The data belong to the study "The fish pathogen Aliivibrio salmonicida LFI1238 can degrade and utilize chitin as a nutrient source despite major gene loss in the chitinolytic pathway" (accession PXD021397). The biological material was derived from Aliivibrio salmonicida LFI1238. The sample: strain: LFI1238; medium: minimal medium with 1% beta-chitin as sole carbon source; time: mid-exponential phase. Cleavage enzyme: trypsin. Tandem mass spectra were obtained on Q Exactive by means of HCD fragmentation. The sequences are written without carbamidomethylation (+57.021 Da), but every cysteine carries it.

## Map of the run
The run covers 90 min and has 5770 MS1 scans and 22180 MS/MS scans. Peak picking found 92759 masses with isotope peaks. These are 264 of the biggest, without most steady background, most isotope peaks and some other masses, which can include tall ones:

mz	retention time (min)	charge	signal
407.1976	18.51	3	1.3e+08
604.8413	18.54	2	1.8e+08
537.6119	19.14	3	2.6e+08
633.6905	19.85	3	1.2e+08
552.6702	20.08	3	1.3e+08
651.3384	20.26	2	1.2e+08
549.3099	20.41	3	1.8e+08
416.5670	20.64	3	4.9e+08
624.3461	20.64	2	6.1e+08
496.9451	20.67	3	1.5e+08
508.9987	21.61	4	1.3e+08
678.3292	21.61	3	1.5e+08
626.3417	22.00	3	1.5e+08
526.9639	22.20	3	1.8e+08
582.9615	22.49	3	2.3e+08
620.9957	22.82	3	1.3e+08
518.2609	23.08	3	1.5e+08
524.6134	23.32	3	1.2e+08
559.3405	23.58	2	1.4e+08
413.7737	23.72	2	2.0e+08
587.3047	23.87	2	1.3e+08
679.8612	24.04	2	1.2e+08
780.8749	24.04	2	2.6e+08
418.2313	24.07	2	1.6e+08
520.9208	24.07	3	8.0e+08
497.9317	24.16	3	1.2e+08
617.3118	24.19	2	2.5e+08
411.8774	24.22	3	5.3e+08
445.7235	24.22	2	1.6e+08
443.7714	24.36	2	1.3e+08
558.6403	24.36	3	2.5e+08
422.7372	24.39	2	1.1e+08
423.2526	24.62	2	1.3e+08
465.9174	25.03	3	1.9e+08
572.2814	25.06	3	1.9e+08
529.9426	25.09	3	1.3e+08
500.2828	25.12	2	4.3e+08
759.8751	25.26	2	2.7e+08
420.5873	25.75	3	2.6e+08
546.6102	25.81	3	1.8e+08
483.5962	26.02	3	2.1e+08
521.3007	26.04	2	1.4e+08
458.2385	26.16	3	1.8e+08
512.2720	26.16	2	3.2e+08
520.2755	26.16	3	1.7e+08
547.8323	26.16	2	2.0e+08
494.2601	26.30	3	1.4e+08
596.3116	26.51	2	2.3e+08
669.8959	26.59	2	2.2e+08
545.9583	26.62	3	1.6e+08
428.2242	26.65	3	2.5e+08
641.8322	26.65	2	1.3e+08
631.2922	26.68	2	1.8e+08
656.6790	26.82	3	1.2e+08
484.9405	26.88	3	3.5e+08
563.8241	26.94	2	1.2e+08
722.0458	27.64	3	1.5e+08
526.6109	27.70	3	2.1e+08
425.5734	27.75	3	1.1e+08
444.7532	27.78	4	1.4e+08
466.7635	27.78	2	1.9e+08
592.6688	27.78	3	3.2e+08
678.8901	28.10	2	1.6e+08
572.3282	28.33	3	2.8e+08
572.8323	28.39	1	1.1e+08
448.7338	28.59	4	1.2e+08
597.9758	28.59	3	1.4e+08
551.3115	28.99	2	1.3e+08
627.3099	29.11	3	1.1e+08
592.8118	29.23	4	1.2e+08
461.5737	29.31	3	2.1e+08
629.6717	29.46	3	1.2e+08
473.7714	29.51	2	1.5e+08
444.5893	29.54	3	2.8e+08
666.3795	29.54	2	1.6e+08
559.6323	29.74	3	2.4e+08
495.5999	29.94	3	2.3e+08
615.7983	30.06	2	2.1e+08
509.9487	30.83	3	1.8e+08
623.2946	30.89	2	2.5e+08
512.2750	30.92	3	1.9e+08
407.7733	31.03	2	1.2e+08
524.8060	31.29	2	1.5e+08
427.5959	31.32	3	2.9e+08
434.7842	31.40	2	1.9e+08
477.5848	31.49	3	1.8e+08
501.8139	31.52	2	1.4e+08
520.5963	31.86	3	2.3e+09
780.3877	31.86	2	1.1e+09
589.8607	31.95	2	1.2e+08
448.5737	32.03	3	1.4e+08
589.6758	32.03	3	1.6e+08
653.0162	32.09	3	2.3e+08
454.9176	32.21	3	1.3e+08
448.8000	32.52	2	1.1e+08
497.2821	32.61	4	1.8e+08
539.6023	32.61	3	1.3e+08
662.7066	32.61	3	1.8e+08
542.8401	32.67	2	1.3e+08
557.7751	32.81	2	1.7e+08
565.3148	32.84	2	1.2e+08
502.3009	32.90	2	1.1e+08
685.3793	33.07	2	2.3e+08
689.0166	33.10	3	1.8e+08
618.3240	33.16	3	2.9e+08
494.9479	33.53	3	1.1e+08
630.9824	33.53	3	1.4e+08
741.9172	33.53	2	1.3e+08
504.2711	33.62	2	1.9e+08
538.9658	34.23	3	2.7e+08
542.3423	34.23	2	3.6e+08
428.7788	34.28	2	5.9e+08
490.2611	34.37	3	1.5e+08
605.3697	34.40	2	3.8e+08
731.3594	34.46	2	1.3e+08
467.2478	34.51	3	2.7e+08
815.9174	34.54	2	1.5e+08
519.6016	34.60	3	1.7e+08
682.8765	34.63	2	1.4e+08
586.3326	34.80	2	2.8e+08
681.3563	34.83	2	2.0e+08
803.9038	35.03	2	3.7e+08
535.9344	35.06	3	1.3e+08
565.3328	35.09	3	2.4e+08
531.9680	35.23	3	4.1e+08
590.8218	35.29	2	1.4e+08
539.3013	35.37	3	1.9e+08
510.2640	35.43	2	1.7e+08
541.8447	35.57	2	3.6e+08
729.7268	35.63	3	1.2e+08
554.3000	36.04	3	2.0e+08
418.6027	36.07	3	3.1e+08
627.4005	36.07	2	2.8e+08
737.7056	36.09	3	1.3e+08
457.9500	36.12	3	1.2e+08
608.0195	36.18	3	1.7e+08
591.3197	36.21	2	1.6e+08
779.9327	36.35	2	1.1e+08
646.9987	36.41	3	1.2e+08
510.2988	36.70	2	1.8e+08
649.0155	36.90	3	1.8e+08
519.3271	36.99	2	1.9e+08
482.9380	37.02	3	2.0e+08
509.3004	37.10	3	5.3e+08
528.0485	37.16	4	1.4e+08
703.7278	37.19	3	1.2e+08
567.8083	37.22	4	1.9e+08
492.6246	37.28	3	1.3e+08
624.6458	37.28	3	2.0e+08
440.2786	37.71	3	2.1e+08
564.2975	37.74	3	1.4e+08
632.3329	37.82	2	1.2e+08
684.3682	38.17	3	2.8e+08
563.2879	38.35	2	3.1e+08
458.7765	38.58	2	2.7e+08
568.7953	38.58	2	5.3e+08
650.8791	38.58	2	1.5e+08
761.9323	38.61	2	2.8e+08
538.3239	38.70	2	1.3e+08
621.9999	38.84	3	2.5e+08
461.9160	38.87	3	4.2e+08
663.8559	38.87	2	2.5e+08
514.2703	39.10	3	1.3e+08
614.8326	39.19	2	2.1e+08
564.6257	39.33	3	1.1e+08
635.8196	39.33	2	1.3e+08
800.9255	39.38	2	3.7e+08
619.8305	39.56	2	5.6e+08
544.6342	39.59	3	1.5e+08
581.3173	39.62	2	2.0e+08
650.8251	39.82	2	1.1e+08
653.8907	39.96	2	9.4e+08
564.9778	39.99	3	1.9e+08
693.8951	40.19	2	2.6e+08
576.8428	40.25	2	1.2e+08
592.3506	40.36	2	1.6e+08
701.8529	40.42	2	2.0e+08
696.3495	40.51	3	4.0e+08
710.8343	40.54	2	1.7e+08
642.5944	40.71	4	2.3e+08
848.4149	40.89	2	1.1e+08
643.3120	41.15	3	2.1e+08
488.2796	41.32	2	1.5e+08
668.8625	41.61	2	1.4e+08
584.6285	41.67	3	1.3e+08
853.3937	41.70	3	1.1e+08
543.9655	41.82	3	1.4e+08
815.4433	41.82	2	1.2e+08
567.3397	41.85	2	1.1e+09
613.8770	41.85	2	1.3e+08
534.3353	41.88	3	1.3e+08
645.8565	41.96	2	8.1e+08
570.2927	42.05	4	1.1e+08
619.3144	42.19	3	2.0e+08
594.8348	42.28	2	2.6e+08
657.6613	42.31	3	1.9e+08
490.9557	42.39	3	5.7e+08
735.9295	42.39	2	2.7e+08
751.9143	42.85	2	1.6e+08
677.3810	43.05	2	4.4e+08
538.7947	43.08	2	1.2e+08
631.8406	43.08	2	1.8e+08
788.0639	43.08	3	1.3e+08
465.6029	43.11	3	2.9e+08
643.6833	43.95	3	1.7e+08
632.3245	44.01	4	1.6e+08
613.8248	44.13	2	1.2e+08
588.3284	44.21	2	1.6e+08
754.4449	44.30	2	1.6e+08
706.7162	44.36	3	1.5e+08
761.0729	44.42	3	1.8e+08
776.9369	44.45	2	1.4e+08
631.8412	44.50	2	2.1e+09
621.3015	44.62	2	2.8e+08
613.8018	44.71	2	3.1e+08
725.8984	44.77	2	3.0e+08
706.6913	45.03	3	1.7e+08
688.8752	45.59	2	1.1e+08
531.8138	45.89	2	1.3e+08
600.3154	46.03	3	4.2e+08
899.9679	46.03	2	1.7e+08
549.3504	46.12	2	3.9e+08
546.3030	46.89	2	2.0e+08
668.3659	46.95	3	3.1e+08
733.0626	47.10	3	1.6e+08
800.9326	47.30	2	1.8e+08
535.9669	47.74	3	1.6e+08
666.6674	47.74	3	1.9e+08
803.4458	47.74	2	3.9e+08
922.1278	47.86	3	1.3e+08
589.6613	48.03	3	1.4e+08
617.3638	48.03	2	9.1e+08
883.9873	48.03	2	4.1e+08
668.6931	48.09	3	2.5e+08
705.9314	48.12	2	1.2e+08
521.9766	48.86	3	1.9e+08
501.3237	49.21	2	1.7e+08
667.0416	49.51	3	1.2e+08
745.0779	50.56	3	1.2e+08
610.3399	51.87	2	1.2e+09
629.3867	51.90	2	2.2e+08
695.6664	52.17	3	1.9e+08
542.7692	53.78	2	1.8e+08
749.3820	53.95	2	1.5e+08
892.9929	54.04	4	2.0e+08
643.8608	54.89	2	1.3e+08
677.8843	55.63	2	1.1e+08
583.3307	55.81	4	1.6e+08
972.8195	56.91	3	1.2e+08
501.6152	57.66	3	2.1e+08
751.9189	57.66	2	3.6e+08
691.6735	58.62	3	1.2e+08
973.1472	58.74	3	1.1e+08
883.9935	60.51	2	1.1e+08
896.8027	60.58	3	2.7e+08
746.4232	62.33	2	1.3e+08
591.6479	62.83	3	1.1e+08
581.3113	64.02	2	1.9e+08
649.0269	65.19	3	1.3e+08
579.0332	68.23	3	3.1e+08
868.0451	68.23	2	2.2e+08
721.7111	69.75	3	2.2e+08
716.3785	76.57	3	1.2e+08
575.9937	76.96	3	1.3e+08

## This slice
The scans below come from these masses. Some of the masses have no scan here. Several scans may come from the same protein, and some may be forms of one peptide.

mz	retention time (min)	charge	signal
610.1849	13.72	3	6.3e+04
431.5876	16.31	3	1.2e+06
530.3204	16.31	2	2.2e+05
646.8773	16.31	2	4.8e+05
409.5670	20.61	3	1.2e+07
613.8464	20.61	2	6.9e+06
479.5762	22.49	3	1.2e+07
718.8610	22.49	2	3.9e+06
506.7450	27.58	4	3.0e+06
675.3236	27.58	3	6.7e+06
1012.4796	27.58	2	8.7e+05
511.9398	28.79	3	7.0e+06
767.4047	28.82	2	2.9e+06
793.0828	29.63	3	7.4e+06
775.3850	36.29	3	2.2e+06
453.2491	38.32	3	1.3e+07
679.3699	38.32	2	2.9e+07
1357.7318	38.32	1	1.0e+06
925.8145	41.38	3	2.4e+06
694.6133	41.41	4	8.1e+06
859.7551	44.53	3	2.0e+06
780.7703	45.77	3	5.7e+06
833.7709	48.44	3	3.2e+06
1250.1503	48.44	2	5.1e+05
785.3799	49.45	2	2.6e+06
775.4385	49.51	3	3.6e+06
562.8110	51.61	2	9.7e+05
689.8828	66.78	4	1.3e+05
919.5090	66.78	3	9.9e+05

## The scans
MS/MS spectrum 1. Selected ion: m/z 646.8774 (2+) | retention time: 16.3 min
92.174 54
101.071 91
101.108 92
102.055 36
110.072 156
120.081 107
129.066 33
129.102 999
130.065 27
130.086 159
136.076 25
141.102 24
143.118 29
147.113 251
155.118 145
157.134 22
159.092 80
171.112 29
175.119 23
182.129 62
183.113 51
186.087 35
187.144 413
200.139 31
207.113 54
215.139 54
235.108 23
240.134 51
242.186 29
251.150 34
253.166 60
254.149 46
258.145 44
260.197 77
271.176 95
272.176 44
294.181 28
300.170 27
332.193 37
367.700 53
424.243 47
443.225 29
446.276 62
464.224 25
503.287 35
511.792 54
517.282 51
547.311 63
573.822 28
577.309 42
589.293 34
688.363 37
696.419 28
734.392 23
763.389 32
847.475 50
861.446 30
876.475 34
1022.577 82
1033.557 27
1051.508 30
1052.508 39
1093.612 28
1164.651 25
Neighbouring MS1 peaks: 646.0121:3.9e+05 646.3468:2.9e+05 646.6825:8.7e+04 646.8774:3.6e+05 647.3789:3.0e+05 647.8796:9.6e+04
What each peak is: y1 147.113; y2 260.197; y3 446.276; y5 696.419; y8 1022.577; y8^2+ 511.792; y9 1093.612; y9^2+ 547.311; y10 1164.651; b2 200.139; b3 271.176; b7 734.392; b7^2+ 367.700; b8 847.475; b8^2+ 424.243; b9 1033.557; b9^2+ 517.282; b10^2+ 573.822; y1-18 129.102; y1-17 130.086; y2-18 242.186; b2-18 182.129; b2-17 183.113; b3-18 253.166; b3-17 254.149; a1 101.108; AAP internal 240.134; PTQH internal 464.224; PTQHL internal 577.309; PTQHLW internal 763.389; Q immonium 101.071; H immonium 110.072; W immonium 159.092
Best match: KAAPTQHLWIK
P(correct): 99%
Could also be: none in contention
Likely interfering peptide: TLKEGQKVSFEVEQGQK (3+, m/z 645.68): b2 215.139; y3 332.193; y5 589.293; y6 688.363; y9 1051.508

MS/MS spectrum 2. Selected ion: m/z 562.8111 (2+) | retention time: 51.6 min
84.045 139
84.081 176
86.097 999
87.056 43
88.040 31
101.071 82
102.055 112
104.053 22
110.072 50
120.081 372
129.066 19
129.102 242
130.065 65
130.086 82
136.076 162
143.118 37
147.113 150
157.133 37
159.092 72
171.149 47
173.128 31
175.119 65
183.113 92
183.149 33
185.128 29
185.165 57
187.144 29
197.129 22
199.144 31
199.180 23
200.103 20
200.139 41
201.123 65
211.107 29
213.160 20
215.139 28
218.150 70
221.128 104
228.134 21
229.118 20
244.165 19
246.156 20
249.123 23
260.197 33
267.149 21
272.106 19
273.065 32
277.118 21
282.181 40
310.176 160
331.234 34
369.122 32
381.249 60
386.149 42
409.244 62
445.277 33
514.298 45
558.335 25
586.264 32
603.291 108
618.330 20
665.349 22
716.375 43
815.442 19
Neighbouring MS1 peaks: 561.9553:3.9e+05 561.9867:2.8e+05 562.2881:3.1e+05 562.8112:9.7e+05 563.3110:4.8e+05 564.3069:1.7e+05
What each peak is: nothing assigned
Best match: no confident match

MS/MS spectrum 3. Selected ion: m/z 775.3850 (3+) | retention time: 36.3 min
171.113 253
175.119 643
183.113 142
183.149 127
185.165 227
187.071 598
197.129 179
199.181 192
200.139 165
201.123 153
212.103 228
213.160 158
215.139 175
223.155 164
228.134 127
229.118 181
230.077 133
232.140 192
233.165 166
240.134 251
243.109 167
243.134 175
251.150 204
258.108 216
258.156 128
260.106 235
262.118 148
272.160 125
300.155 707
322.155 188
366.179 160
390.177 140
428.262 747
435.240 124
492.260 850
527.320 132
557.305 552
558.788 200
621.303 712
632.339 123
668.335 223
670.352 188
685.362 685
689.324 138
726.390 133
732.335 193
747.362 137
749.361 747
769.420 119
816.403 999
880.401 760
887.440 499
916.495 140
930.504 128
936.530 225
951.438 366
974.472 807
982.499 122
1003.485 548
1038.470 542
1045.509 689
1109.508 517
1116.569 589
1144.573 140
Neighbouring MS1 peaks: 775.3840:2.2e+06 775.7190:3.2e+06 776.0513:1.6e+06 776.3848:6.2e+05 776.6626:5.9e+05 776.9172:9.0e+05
What each peak is: y1 175.119; y2 322.155; y3 435.240; y4 492.260; y5 621.303; y6 749.361; y7 880.401; y8 951.438; y9 1038.470; y10 1109.508; b2 187.071; b3 300.155; b6 689.324; b9 1003.485; b10 1116.569; b10^2+ 558.788; y2-64 258.156; y4-64 428.262; y5-64 557.305; y6-64 685.362; y6-17 732.335; y6-18^2+ 366.179; y7-64 816.403; y8-64 887.440; y9-64 974.472; y10-64 1045.509; y11-64 1144.573; a3 272.160; VA internal 171.113; LV-28 internal 185.165; LV internal 213.160; EI-28 internal 215.139; NQ internal 243.109; EI internal 243.134; QE internal 258.108; MQ internal 260.106; FN internal 262.118; FNQ internal 390.177
Best match: GEIFNQKGELVASAMQEGLM[Oxidation]R
P(correct): 99%
Could also be: none in contention

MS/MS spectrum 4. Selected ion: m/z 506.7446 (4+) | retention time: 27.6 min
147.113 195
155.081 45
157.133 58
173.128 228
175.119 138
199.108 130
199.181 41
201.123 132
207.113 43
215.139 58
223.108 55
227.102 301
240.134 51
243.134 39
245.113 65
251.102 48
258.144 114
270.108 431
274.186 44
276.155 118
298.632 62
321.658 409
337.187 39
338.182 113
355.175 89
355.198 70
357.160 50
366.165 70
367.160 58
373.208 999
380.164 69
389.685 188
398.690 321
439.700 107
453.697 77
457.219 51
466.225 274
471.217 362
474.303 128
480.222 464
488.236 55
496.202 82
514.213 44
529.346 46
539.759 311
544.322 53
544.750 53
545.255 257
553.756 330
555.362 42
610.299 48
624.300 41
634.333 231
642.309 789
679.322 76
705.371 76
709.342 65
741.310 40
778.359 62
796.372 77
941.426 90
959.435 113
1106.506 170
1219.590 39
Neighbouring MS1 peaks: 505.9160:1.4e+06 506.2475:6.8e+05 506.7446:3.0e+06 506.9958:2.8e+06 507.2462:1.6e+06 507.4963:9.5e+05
What each peak is: y1 147.113; y2 276.155; y3 373.208; y4 488.236; y5 545.255; y6 642.309; y6^2+ 321.658; b2 201.123; b3 338.182; b6 709.342; b6^2+ 355.175; b7 796.372; b7^2+ 398.690; b8 959.435; b8^2+ 480.222; b9 1106.506; b9^2+ 553.756; b10 1219.590; b10^2+ 610.299; y2-18 258.144; y3-18 355.198; y6-18 624.300; b7-18 778.359; b7-18^2+ 389.685; b8-18 941.426; b9-18^2+ 544.750; a2 173.128; PG internal 155.081; PE-28 internal 199.108; SY-28 internal 223.108; PE internal 227.102; SY internal 251.102; PGD internal 270.108; PGDP internal 367.160; PGDPE internal 496.202
Best match: TVHSFHSYFLYPGDPEK
P(correct): 99%
Could also be: none in contention
Likely interfering peptide: KAMFSNMACSLVR (3+, m/z 505.58): y1 175.119; y2 274.186; y4 474.303; y5 634.333; b6 679.322; y6 705.371

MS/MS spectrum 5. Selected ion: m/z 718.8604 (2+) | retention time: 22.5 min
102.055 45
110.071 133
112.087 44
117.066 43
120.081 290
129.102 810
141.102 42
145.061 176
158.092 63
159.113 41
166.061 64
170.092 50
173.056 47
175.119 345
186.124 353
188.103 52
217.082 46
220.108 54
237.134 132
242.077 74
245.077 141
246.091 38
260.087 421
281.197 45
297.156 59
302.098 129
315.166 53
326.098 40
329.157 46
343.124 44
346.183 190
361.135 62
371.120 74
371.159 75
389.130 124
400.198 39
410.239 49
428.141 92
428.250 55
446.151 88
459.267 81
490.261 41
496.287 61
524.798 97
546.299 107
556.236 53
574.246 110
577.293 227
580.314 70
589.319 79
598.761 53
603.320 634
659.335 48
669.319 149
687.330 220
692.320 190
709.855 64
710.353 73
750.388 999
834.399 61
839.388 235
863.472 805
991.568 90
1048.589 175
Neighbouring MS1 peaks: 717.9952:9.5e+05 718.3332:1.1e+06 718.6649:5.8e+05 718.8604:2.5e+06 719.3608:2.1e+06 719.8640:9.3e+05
What each peak is: y1 175.119; y3 346.183; y4 459.267; y5 546.299; y6 603.320; y7 750.388; y8 863.472; y9 991.568; y9^2+ 496.287; y10 1048.589; y10^2+ 524.798; y11^2+ 589.319; b2 145.061; b3 260.087; b4 389.130; b5 446.151; b6 574.246; b7 687.330; b8 834.399; y1-17 158.092; y3-17 329.157; y11-18^2+ 580.314; b3-18 242.077; b4-18 371.120; b5-18 428.141; b6-18 556.236; b7-18 669.319; a2 117.066; a4 361.135; a7 659.335; prec-18^2+ 709.855; GD internal 173.056; GK internal 186.124; DE-28 internal 217.082; DE internal 245.077; EGK-18 internal 297.156; GDE internal 302.098; EGK internal 315.166; EGKL internal 428.250; E immonium 102.055; R-17 immonium 112.087; F immonium 120.081; prec-18^2+ M+1 710.353
Best match: SGDEGKLFGSIGNR
P(correct): 99%
Could also be: none in contention
Likely interfering peptide: VHYHGM[Oxidation]LTDGSVFDSSVER (3+, m/z 718.00): b2 237.134; b3 400.198; y4 490.261; y5 577.293; y6 692.320; y7 839.388

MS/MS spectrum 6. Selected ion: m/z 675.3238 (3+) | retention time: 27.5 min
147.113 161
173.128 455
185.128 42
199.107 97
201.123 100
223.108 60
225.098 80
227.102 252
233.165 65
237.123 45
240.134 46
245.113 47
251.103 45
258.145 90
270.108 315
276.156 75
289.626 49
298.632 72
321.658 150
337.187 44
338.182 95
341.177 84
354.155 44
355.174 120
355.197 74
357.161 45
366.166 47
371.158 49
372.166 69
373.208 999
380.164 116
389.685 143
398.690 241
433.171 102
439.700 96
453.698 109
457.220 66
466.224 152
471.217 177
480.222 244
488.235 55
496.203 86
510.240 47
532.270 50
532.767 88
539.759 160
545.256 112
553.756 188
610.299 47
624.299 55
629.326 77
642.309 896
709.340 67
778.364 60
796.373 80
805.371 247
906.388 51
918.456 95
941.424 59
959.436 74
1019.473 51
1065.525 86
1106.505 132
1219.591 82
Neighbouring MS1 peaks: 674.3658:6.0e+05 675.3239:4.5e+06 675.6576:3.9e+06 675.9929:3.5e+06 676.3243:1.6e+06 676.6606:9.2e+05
The same neutral mass as scan 4, at another charge and at about the same time. Shared peaks include that scan's b10^2+, y1, y2, y3, y4, y5, y6 and y6^2+.
What each peak is: y1 147.113; y2 276.156; y3 373.208; y4 488.235; y5 545.256; y6 642.309; y6^2+ 321.658; y7 805.371; y8 918.456; y9 1065.525; b2 201.123; b3 338.182; b6 709.340; b6^2+ 355.174; b7 796.373; b7^2+ 398.690; b8 959.436; b8^2+ 480.222; b9 1106.505; b9^2+ 553.756; b10 1219.591; b10^2+ 610.299; y2-18 258.145; y3-18 355.197; y6-18 624.299; b7-18 778.364; b7-18^2+ 389.685; b8-18 941.424; a2 173.128; PE-28 internal 199.107; SY-28 internal 223.108; HS internal 225.098; PE internal 227.102; SY internal 251.103; PGD internal 270.108; HSF-18 internal 354.155; HSF internal 372.166; YPGD internal 433.171; PGDPE internal 496.203
Best match: TVHSFHSYFLYPGDPEK
P(correct): 99%
Could also be: none in contention

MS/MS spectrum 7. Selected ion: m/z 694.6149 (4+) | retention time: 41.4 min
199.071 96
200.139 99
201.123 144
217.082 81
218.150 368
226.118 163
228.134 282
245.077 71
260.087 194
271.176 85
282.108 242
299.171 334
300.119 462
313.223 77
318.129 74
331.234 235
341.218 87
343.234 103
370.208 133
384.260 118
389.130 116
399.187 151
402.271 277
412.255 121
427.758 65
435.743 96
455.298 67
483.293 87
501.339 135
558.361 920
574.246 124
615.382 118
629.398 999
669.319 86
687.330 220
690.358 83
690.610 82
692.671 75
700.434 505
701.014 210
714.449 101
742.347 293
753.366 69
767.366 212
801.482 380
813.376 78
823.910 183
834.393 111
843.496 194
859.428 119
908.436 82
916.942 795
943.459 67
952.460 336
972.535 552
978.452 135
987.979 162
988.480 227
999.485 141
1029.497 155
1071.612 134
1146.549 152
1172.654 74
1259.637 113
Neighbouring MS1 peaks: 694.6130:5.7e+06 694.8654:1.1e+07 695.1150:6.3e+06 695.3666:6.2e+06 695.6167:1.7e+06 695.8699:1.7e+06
Against scan 5, this peptide measures about 1338.72 Da heavier. Recurring here: that scan's b3, b4, b6, b7 and b8.
What each peak is: y2 218.150; y3 331.234; y4 402.271; y5 501.339; y6 558.361; y7 629.398; y8 700.434; y9 801.482; b3 260.087; b4 389.130; b6 574.246; b7 687.330; b8 834.393; b10 978.452; b15^2+ 767.366; b16^2+ 823.910; b17^2+ 859.428; b18^2+ 916.942; b19^2+ 952.460; b20^2+ 987.979; b21^3+ 692.671; y2-18 200.139; y2-17 201.123; y3-18 313.223; y4-18 384.260; y10-18^2+ 427.758; b7-18 669.319; b18-17^2+ 908.436; b19-18^2+ 943.459; b21-18^2+ 1029.497; prec-17^4+ 690.358; DE-28 internal 217.082; AGV internal 228.134; DE internal 245.077; AAGV internal 299.171; GVAI internal 341.218; prec-17^4+ M+1 690.610; b20^2+ M+1 988.480
Best match: SGDEGKLFGSIGNRDIADAATAAGVAIAK
P(correct): 99%
Could also be: none in contention

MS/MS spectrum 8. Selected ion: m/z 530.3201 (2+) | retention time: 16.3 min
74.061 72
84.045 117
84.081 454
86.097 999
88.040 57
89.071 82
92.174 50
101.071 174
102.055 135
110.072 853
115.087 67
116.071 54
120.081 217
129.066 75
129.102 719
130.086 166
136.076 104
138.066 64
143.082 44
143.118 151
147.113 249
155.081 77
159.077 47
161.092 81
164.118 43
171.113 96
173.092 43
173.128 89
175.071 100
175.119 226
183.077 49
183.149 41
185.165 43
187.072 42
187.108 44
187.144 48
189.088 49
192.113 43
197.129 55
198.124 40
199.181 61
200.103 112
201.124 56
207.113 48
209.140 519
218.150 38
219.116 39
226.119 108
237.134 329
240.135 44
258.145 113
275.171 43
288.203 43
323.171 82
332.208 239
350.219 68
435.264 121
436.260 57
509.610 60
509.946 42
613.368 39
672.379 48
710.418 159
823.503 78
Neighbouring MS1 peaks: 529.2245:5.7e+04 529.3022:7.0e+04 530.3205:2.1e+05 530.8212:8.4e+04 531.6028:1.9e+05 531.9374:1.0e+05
What each peak is: y1 147.113; y2 275.171; y5 613.368; y6 710.418; y7 823.503; b2 237.134; b3 350.219; b6 672.379; y1-18 129.102; y1-17 130.086; y2-17 258.145; b3-18 332.208; a2 209.140; PQ-28 internal 198.124; PQ internal 226.119; PPQ internal 323.171; Q-17 immonium 84.045; K-17 immonium 84.081; L/I immonium 86.097; Q immonium 101.071; H immonium 110.072
Best match: HVLPPQIQK
P(correct): 99%
Could also be: none in contention

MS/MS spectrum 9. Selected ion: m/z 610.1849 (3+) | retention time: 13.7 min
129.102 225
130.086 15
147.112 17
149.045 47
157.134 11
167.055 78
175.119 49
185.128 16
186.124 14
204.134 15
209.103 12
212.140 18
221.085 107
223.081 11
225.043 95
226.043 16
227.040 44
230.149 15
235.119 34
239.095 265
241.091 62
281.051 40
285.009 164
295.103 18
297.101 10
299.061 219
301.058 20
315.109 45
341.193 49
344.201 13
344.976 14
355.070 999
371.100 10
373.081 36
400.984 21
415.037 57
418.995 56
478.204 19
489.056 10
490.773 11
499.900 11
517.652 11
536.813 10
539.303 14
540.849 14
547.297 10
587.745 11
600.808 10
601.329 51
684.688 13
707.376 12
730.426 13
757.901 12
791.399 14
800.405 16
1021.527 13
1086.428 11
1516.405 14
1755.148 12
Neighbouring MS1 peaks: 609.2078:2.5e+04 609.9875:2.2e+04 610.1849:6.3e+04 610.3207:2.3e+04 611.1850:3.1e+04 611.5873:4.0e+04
What each peak is: nothing assigned
Best match: no peptide assigned

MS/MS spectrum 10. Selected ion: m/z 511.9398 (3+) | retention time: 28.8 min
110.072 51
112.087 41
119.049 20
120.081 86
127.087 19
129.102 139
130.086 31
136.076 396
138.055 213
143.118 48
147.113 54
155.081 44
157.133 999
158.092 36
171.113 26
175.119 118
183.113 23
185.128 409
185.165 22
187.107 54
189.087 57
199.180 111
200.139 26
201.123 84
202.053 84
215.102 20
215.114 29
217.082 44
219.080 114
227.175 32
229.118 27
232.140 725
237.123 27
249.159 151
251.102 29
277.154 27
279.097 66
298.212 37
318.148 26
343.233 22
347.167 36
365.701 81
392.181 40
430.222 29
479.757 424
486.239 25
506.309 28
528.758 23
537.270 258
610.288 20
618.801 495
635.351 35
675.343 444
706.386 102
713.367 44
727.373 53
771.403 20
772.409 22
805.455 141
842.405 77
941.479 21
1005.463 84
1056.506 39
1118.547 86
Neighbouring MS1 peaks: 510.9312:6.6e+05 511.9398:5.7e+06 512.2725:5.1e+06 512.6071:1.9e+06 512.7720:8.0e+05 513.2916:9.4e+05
What each peak is: y1 175.119; y2 232.140; y3 347.167; y6^2+ 365.701; y7^2+ 430.222; y8^2+ 479.757; y9^2+ 537.270; y10^2+ 618.801; y11^2+ 675.343; b2 185.128; b3 298.212; y1-17 158.092; y2-17 215.114; y4-17 486.239; y6-17 713.367; y7-17 842.405; y8-17 941.479; y9-17 1056.506; y9-17^2+ 528.758; y10-17^2+ 610.288; a2 157.133; DV-28 internal 187.107; II-28 internal 199.180; VE-28 internal 201.123; DV internal 215.102; II internal 227.175; VE internal 229.118; IY-28 internal 249.159; YD-28 internal 251.102; IY internal 277.154; YD internal 279.097; IYD internal 392.181; R-17 immonium 112.087; Y immonium 136.076
Best match: AIIYDVENLRDGR
P(correct): 99%
Could also be: none in contention
Likely interfering peptide: AM[Oxidation]VAEFLAR (2+, m/z 512.27): b2 219.080; b3 318.148; y4 506.309; y5 635.351; y6 706.386; y7 805.455

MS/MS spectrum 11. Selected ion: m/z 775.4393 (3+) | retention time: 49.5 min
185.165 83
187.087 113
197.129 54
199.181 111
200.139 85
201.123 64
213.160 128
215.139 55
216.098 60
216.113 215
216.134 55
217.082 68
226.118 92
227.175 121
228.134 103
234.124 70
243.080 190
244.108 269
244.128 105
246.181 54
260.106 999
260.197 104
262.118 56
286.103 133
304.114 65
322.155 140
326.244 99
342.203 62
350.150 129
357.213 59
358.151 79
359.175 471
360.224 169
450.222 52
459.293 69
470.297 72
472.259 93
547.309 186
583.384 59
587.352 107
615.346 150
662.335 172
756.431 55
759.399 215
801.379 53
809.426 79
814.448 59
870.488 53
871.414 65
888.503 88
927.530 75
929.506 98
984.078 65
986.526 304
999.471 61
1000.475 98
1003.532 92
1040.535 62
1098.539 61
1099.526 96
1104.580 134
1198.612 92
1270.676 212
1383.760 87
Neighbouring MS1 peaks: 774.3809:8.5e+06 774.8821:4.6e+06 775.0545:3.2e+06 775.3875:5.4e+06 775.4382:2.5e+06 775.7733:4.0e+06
What each peak is: y2 246.181; y3 360.224; y4 459.293; y5 587.352; y7 759.399; y9 929.506; y10 986.526; y13 1270.676; y14 1383.760; y15^2+ 756.431; y17^2+ 870.488; b2 260.106; b3 359.175; b4 472.259; b2-17 243.080; VI-28 internal 185.165; IL-28 internal 199.181; QV-28 internal 200.139; VI internal 213.160; DK-28 internal 216.134; IL internal 227.175; QV internal 228.134; DK internal 244.128; VIL internal 326.244; LLD internal 342.203; LDK internal 357.213; LLDK internal 470.297
Best match: MQVILLDKIGNLGGLGDQVNVK
P(correct): 99%
Could also be: none in contention
Likely interfering peptide: GWNFESKEQITDLLDGTELK (3+, m/z 775.05): b2 244.108; y2 260.197; b3 358.151; y5 547.309; y6 662.335; y8 888.503; y9 1003.532; y10 1104.580

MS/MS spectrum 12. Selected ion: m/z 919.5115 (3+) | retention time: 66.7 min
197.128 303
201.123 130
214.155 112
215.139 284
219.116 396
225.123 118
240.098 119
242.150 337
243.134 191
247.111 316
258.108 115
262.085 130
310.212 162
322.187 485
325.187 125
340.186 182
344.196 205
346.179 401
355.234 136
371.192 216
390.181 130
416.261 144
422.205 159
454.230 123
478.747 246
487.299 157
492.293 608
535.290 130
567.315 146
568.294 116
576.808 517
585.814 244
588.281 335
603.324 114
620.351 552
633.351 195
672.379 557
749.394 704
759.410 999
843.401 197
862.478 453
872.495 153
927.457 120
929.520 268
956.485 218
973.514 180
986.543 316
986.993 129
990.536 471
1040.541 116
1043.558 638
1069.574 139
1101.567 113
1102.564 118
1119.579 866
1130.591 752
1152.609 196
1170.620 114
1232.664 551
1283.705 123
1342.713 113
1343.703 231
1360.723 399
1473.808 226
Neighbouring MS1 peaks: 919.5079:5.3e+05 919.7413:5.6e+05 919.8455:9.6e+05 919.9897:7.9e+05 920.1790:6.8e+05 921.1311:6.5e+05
What each peak is: y2 322.187; y4 492.293; y5 620.351; y6 749.394; y7 862.478; y8 990.536; y9 1119.579; y10 1232.664; y11 1360.723; y12 1473.808; b2 262.085; b3 390.181; b7 843.401; b7^2+ 422.205; b8 956.485; b8^2+ 478.747; b9 1069.574; b9^2+ 535.290; b10 1170.620; b10^2+ 585.814; b11 1283.705; y5-17 603.324; y8-17 973.514; y9-18 1101.567; y11-18 1342.713; y11-17 1343.703; b10-18 1152.609; b10-18^2+ 576.808; b11-18^2+ 633.351; LT-18 internal 197.128; LQ-28 internal 214.155; LT internal 215.139; EL-18 internal 225.123; EQ-18 internal 240.098; LQ internal 242.150; EL internal 243.134; EQ internal 258.108; PLN internal 325.187; LLQ internal 355.234; QLE internal 371.192; PLNE internal 454.230; PLNEL internal 567.315; y9-18 M+1 1102.564
Best match: M[Oxidation]NKPLNELLTLLQLEQLEQGLFR
P(correct): 90%
Could also be: none in contention

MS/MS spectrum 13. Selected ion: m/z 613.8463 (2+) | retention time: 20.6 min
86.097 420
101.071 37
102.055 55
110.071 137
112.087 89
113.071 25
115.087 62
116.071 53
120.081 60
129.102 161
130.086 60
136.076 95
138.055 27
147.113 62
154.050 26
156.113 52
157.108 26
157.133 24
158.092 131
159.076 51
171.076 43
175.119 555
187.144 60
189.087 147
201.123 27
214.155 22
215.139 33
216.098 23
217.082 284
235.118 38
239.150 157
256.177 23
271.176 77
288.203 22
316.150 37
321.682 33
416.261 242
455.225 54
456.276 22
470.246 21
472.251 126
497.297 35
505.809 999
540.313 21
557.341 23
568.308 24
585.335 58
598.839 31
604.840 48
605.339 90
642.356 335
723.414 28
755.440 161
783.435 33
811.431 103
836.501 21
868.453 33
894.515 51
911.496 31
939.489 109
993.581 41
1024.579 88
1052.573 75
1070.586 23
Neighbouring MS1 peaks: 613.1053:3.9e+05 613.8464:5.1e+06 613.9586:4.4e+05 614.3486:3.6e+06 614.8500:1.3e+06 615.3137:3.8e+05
What each peak is: y1 175.119; y2 288.203; y4 416.261; y6 642.356; y6^2+ 321.682; y7 755.440; y8^2+ 456.276; y9^2+ 505.809; b2 217.082; b3 316.150; b4 472.251; b5 585.335; b7 811.431; b8 868.453; b9 939.489; b9^2+ 470.246; b10 1052.573; y1-18 157.108; y1-17 158.092; y2-17 271.176; y8-17 894.515; y9-17 993.581; y9-17^2+ 497.297; b4-17 455.225; b5-17 568.308; a2 189.087; a5 557.341; a7 783.435; a9 911.496; a10 1024.579; prec-18^2+ 604.840; prec-17^2+ 605.339; VR internal 256.177; L/I immonium 86.097; E immonium 102.055; R-17 immonium 112.087
Best match: SEVRLPEGALR
P(correct): 99%
Could also be: none in contention

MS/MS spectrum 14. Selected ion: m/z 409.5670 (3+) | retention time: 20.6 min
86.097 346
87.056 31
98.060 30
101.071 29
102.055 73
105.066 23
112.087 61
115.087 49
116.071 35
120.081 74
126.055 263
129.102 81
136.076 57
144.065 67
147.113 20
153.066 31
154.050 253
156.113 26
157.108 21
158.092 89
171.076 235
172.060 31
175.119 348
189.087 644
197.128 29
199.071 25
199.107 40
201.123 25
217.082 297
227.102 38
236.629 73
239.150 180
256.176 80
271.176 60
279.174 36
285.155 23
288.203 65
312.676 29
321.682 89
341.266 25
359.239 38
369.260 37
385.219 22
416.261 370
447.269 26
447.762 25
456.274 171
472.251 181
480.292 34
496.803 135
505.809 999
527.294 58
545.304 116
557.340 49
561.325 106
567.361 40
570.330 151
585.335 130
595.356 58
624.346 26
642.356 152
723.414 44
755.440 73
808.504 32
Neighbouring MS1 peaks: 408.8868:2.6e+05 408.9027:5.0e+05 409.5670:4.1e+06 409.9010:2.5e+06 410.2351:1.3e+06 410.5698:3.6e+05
Same neutral mass as scan 13, at another charge and at about the same time. Recurring here: scan 13's y1, y2, y4, y6, y6^2+, y7, y8^2+ and y9^2+.
What each peak is: y1 175.119; y2 288.203; y3 359.239; y4 416.261; y5 545.304; y6 642.356; y6^2+ 321.682; y7 755.440; y8^2+ 456.274; y9^2+ 505.809; y10^2+ 570.330; b2 217.082; b4 472.251; b4^2+ 236.629; b5 585.335; y1-18 157.108; y1-17 158.092; y2-17 271.176; y5-18 527.294; y6-18 624.346; y6-18^2+ 312.676; y8-18^2+ 447.269; y8-17^2+ 447.762; y9-18^2+ 496.803; y10-18^2+ 561.325; b2-18 199.071; a2 189.087; a5 557.340; PE-28 internal 199.107; PE internal 227.102; VR internal 256.176; VRL internal 369.260; EVR internal 385.219; L/I immonium 86.097; E immonium 102.055; R-17 immonium 112.087
Best match: SEVRLPEGALR
P(correct): 99%
Could also be: none in contention

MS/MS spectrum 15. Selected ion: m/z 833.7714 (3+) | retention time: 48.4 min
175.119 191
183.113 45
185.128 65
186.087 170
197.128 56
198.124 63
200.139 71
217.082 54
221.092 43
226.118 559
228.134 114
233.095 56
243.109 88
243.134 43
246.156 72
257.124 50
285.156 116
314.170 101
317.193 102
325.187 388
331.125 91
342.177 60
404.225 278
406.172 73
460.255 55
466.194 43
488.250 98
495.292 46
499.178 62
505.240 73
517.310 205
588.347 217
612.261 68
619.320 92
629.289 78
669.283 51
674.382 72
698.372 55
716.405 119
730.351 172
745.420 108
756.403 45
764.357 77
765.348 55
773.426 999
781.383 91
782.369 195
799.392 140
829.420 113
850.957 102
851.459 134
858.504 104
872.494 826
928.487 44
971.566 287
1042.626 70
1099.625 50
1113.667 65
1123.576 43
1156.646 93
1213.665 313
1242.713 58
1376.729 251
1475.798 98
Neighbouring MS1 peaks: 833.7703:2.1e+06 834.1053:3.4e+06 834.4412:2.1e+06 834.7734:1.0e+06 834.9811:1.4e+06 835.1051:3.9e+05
What each peak is: y1 175.119; y2 246.156; y3 317.193; y4 404.225; y5 517.310; y6 588.347; y7 716.405; y8 773.426; y9 872.494; y10 971.566; y11 1099.625; y12 1156.646; y13 1213.665; y14 1376.729; y15 1475.798; y17^2+ 850.957; b2 186.087; b6 629.289; b8 799.392; b11 1123.576; y8-17 756.403; b5-17 499.178; b6-17 612.261; b7-17 669.283; b8-18 781.383; b8-17 782.369; AL internal 185.128; PQ-28 internal 198.124; NL-28 internal 200.139; SE internal 217.082; YG internal 221.092; PQ internal 226.118; NL internal 228.134; GGQ internal 243.109; GQA internal 257.124; NLG internal 285.156; PQV internal 325.187; SEN internal 331.125; GGQV internal 342.177; YGGQ internal 406.172; PQVY internal 488.250; y17^2+ M+1 851.459
Best match: GQSENLGLPQVYGGQVVGQALSAAR
P(correct): 99%
Could also be: none in contention

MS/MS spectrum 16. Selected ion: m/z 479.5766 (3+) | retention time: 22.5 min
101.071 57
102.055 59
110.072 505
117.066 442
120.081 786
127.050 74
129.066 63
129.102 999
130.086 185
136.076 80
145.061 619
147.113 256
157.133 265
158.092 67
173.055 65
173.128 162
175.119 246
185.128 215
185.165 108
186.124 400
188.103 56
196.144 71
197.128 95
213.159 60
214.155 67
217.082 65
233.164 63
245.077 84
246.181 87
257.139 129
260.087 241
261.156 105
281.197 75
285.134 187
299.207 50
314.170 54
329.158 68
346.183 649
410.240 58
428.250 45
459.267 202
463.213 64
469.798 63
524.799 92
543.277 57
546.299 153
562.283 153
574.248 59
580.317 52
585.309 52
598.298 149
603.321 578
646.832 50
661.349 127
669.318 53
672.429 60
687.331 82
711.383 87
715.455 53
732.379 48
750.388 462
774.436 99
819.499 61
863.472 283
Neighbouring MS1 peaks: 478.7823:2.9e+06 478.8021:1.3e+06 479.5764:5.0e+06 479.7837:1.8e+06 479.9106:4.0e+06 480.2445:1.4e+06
The same neutral mass as scan 5, at another charge and at about the same time. Recurring here: scan 5's y1, y3, y4, y5, y6, y7, y8 and y10^2+.
What each peak is: y1 175.119; y3 346.183; y4 459.267; y5 546.299; y6 603.321; y7 750.388; y8 863.472; y10^2+ 524.799; y12^2+ 646.832; b2 145.061; b3 260.087; b6 574.248; b7 687.331; y1-17 158.092; y3-17 329.158; y6-18 585.309; y7-18 732.379; y11-18^2+ 580.317; b2-18 127.050; b7-18 669.318; a2 117.066; GD internal 173.055; GK internal 186.124; DE-28 internal 217.082; DE internal 245.077; GKL internal 299.207; EGKL internal 428.250; E immonium 102.055; F immonium 120.081
Best match: SGDEGKLFGSIGNR
P(correct): 99%
Could also be: none in contention
Likely interfering peptide: HFIEAIVK (2+, m/z 478.78): y1 147.113; y2 246.181; b2 285.134; b5 598.298; y6 672.429; b6 711.383; y7 819.499

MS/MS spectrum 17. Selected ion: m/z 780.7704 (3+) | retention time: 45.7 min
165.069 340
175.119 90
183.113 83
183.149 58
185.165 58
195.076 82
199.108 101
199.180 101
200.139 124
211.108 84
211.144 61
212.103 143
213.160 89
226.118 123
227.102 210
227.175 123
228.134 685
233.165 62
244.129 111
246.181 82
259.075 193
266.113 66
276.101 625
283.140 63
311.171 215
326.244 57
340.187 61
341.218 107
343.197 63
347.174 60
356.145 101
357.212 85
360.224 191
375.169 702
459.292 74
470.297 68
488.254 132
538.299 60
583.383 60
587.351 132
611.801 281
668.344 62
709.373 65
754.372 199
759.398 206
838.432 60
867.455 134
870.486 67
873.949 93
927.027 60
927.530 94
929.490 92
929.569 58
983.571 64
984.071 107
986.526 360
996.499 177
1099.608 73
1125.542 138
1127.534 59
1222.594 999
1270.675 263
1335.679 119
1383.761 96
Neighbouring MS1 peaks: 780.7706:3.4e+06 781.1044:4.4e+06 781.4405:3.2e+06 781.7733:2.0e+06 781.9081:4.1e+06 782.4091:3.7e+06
Compared with scan 11, this peptide measures about 15.99 Da heavier. The peaks in common include scan 11's y3, y4, y5, y7, y10, y13, y14 and y17^2+. Moved by the same mass: scan 11's b2 to 276.101, b3 to 375.169, b4 to 488.254.
What each peak is: y2 246.181; y3 360.224; y4 459.292; y5 587.351; y7 759.398; y10 986.526; y11 1099.608; y13 1270.675; y14 1383.761; y17^2+ 870.486; y18^2+ 927.027; y19^2+ 983.571; b2 276.101; b3 375.169; b4 488.254; y3-17 343.197; b2-64 212.103; b2-17 259.075; b3-64 311.171; a3 347.174; LGG internal 228.134; VIL internal 326.244; QVI internal 341.218; LDK internal 357.212; LLDK internal 470.297; y18^2+ M+1 927.530; y19^2+ M+1 984.071
Best match: M[Oxidation]QVILLDKIGNLGGLGDQVNVK
P(correct): 99%
Could also be: none in contention

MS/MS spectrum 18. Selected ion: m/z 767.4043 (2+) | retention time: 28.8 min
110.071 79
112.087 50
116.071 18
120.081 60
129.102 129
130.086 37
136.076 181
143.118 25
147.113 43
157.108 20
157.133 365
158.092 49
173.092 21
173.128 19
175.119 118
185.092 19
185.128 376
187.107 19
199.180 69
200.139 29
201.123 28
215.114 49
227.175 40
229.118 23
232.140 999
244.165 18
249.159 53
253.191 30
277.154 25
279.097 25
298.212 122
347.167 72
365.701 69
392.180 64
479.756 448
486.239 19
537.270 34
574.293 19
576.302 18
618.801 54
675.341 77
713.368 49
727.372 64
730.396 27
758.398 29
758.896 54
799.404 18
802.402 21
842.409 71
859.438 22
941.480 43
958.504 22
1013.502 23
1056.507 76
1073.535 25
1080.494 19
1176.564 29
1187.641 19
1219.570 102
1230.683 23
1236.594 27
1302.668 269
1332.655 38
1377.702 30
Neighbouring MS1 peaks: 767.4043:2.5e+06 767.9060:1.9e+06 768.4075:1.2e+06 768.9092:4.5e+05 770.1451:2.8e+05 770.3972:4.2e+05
Same neutral mass as scan 10, at another charge and at about the same time. The peaks in common include scan 10's y1, y2, y3, y6^2+, y8^2+, y9^2+, y10^2+ and y11^2+.
What each peak is: y1 175.119; y2 232.140; y3 347.167; y6 730.396; y6^2+ 365.701; y7 859.438; y8 958.504; y8^2+ 479.756; y9 1073.535; y9^2+ 537.270; y10 1236.594; y10^2+ 618.801; y11^2+ 675.341; b2 185.128; b3 298.212; b5 576.302; b10 1187.641; b11 1302.668; y1-18 157.108; y1-17 158.092; y2-17 215.114; y4-17 486.239; y6-17 713.368; y7-17 842.409; y8-17 941.480; y9-17 1056.507; y10-17 1219.570; y11-17 1332.655; a2 157.133; prec-18^2+ 758.398; prec-17^2+ 758.896; II-28 internal 199.180; VE-28 internal 201.123; II internal 227.175; VE internal 229.118; IY-28 internal 249.159; IY internal 277.154; YD internal 279.097; IYD internal 392.180; R-17 immonium 112.087; Y immonium 136.076
Best match: AIIYDVENLRDGR
P(correct): 99%
Could also be: none in contention

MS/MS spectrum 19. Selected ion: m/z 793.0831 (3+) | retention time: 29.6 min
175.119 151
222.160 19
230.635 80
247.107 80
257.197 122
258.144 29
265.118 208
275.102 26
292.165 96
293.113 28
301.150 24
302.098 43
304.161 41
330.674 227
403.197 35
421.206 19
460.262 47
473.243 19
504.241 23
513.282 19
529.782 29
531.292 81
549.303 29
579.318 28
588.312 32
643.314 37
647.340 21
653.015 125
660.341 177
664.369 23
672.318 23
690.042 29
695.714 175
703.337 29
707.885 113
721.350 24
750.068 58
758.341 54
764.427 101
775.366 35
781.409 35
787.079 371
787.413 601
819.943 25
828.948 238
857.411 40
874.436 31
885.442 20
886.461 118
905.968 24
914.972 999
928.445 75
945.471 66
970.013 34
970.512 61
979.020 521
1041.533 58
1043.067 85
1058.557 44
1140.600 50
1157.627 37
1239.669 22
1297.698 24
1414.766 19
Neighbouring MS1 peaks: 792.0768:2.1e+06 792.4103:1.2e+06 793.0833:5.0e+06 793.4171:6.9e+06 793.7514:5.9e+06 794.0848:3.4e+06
What each peak is: nothing assigned
Best match: no confident match

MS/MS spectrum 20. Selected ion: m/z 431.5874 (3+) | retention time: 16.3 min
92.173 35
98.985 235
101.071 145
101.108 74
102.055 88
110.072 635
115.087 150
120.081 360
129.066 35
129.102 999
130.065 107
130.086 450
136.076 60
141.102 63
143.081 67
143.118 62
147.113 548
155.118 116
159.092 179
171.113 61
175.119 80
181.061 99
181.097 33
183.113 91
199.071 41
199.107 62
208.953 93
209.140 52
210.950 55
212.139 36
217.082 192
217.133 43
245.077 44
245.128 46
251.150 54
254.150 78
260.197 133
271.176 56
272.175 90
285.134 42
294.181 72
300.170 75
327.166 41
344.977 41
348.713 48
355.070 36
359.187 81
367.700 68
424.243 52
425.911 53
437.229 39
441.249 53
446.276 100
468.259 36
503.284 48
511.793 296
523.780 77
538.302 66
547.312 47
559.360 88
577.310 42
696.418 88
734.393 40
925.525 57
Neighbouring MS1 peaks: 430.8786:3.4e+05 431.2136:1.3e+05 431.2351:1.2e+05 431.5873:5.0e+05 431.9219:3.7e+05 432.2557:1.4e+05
Same neutral mass as scan 1, in a different charge state and at about the same time. The peaks in common include that scan's b7^2+, b8^2+, y1, y2, y3, y5, y8^2+ and y9^2+.
What each peak is: y1 147.113; y2 260.197; y3 446.276; y4 559.360; y5 696.418; y5^2+ 348.713; y7 925.525; y8^2+ 511.793; y9^2+ 547.312; b3 271.176; b7 734.393; b7^2+ 367.700; b8^2+ 424.243; y1-18 129.102; y1-17 130.086; y8-17^2+ 503.284; y9-18^2+ 538.302; b2-17 183.113; b3-17 254.150; b7-17^2+ 359.187; a1 101.108; prec-17^3+ 425.911; AA-28 internal 115.087; AA internal 143.081; PT-28 internal 171.113; PT-18 internal 181.097; PT internal 199.107; HL internal 251.150; LW-28 internal 272.175; LW internal 300.170; PTQ internal 327.166; HLW internal 437.229; PTQHL internal 577.310; Q immonium 101.071; H immonium 110.072; W immonium 159.092
Best match: KAAPTQHLWIK
P(correct): 99%
Could also be: none in contention

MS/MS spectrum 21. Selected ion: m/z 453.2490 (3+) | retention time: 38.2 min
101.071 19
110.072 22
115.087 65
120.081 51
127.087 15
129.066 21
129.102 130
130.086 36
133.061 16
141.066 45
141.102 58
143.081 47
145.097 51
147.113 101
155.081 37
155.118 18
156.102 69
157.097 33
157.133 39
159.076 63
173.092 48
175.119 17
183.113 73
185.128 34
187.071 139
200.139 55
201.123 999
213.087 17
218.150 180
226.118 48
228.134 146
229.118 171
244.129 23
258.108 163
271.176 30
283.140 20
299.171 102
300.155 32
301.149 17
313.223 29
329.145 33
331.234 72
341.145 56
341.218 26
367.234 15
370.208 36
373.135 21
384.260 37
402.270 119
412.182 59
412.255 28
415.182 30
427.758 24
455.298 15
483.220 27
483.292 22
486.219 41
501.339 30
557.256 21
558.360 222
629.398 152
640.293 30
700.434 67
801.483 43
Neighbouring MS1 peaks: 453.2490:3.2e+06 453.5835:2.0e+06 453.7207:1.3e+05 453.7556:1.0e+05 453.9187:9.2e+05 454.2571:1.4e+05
Compared with scan 7, this peptide measures about 1417.71 Da lighter. Recurring here: that scan's y2, y3, y4, y5, y6, y7, y8 and y9.
What each peak is: y1 147.113; y2 218.150; y3 331.234; y4 402.270; y5 501.339; y6 558.360; y7 629.398; y8 700.434; y9 801.483; b2 229.118; b3 300.155; b4 415.182; b5 486.219; b6 557.256; y1-18 129.102; y1-17 130.086; y2-18 200.139; y3-18 313.223; y4-18 384.260; y10-18^2+ 427.758; b7-18 640.293; a2 201.123; AG-28 internal 101.071; AA-28 internal 115.087; AG internal 129.066; AA internal 143.081; AT-28 internal 145.097; AT-18 internal 155.081; GV internal 157.097; IA-28 internal 157.133; AD-28 internal 159.076; AT internal 173.092; IA internal 185.128; AD internal 187.071; AAT-18 internal 226.118; AGV internal 228.134; AAT internal 244.129; ADA internal 258.108; AAGV internal 299.171; TAAG internal 301.149; ADAA internal 329.145; GVAI internal 341.218
Best match: DIADAATAAGVAIAK
P(correct): 99%
Could also be: none in contention

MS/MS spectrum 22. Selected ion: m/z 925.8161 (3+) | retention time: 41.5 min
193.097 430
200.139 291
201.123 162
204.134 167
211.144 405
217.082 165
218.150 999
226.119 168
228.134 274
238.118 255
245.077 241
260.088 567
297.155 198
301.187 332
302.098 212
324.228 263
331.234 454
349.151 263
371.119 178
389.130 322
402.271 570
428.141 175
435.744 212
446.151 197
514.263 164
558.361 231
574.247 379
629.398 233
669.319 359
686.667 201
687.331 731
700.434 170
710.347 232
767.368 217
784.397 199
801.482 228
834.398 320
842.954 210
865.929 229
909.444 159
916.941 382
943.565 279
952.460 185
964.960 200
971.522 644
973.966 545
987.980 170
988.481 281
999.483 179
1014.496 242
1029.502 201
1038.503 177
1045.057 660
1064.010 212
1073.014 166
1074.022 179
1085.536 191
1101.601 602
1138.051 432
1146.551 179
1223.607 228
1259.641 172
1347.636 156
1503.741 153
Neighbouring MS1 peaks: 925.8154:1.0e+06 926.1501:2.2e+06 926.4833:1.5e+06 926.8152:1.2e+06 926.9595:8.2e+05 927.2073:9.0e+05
Same neutral mass as scan 7, in a different charge state and at about the same time. Recurring here: scan 7's b20^2+, y2, y3, y4, y6, y7, y8 and y9.
What each peak is: y2 218.150; y3 331.234; y4 402.271; y6 558.361; y7 629.398; y8 700.434; y9 801.482; y11 943.565; y18^2+ 842.954; y21^2+ 971.522; y22^2+ 1045.057; y23^2+ 1101.601; b3 260.088; b4 389.130; b5 446.151; b6 574.247; b7 687.331; b8 834.398; b15^2+ 767.368; b18^2+ 916.941; b19^2+ 952.460; b20^2+ 987.980; b21^2+ 1038.503; b22^2+ 1074.022; b24^2+ 1138.051; y2-18 200.139; y2-17 201.123; b4-18 371.119; b5-18 428.141; b7-18 669.319; b21-18^2+ 1029.502; DE-28 internal 217.082; AGV internal 228.134; DE internal 245.077; GDE internal 302.098; b20^2+ M+1 988.481
Best match: SGDEGKLFGSIGNRDIADAATAAGVAIAK
P(correct): 99%
Could also be: none in contention

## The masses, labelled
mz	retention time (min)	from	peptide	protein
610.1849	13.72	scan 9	unknown	-
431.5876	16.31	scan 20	KAAPTQHLWIK	tesB
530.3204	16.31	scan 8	HVLPPQIQK	tesB
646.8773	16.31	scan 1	KAAPTQHLWIK	tesB
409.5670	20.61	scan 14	SEVRLPEGALR	rplI
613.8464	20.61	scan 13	SEVRLPEGALR	rplI
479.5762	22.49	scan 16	SGDEGKLFGSIGNR	rplI
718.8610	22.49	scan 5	SGDEGKLFGSIGNR	rplI
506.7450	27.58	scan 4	TVHSFHSYFLYPGDPEK	tesB
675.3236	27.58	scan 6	TVHSFHSYFLYPGDPEK	tesB
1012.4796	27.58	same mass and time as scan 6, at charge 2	TVHSFHSYFLYPGDPEK	tesB
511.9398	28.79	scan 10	AIIYDVENLRDGR	tesB
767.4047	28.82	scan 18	AIIYDVENLRDGR	tesB
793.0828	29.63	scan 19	unknown	-
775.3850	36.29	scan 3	GEIFNQKGELVASAMQEGLM[Oxidation]R	tesB
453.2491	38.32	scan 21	DIADAATAAGVAIAK	rplI
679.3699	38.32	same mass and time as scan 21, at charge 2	DIADAATAAGVAIAK	rplI
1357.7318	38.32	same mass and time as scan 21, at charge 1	DIADAATAAGVAIAK	rplI
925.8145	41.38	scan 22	SGDEGKLFGSIGNRDIADAATAAGVAIAK	rplI
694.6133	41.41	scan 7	SGDEGKLFGSIGNRDIADAATAAGVAIAK	rplI
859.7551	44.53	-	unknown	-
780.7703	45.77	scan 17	M[Oxidation]QVILLDKIGNLGGLGDQVNVK	rplI
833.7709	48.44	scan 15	GQSENLGLPQVYGGQVVGQALSAAR	tesB
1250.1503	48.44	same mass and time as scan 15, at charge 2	GQSENLGLPQVYGGQVVGQALSAAR	tesB
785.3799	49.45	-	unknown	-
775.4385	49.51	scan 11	MQVILLDKIGNLGGLGDQVNVK	rplI
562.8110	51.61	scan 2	unknown	-
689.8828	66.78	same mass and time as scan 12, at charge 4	M[Oxidation]NKPLNELLTLLQLEQLEQGLFR	tesB
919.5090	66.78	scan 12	M[Oxidation]NKPLNELLTLLQLEQLEQGLFR	tesB

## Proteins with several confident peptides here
- Scans 1, 3, 4, 6, 8, 10, 12, 15, 18 and 20: 7 peptides of Acyl-CoA thioesterase 2 (tesB, B6EH71). These scans cover residues 1-48, 56-85, 142-150, 173-183 and 263-283 of its 287 residues.
- Scans 5, 7, 11, 13, 14, 16, 17, 21 and 22: 5 peptides of Large ribosomal subunit protein bL9 (rplI, B6EMP3). These scans cover residues 1-22 and 83-122 of its 149 residues.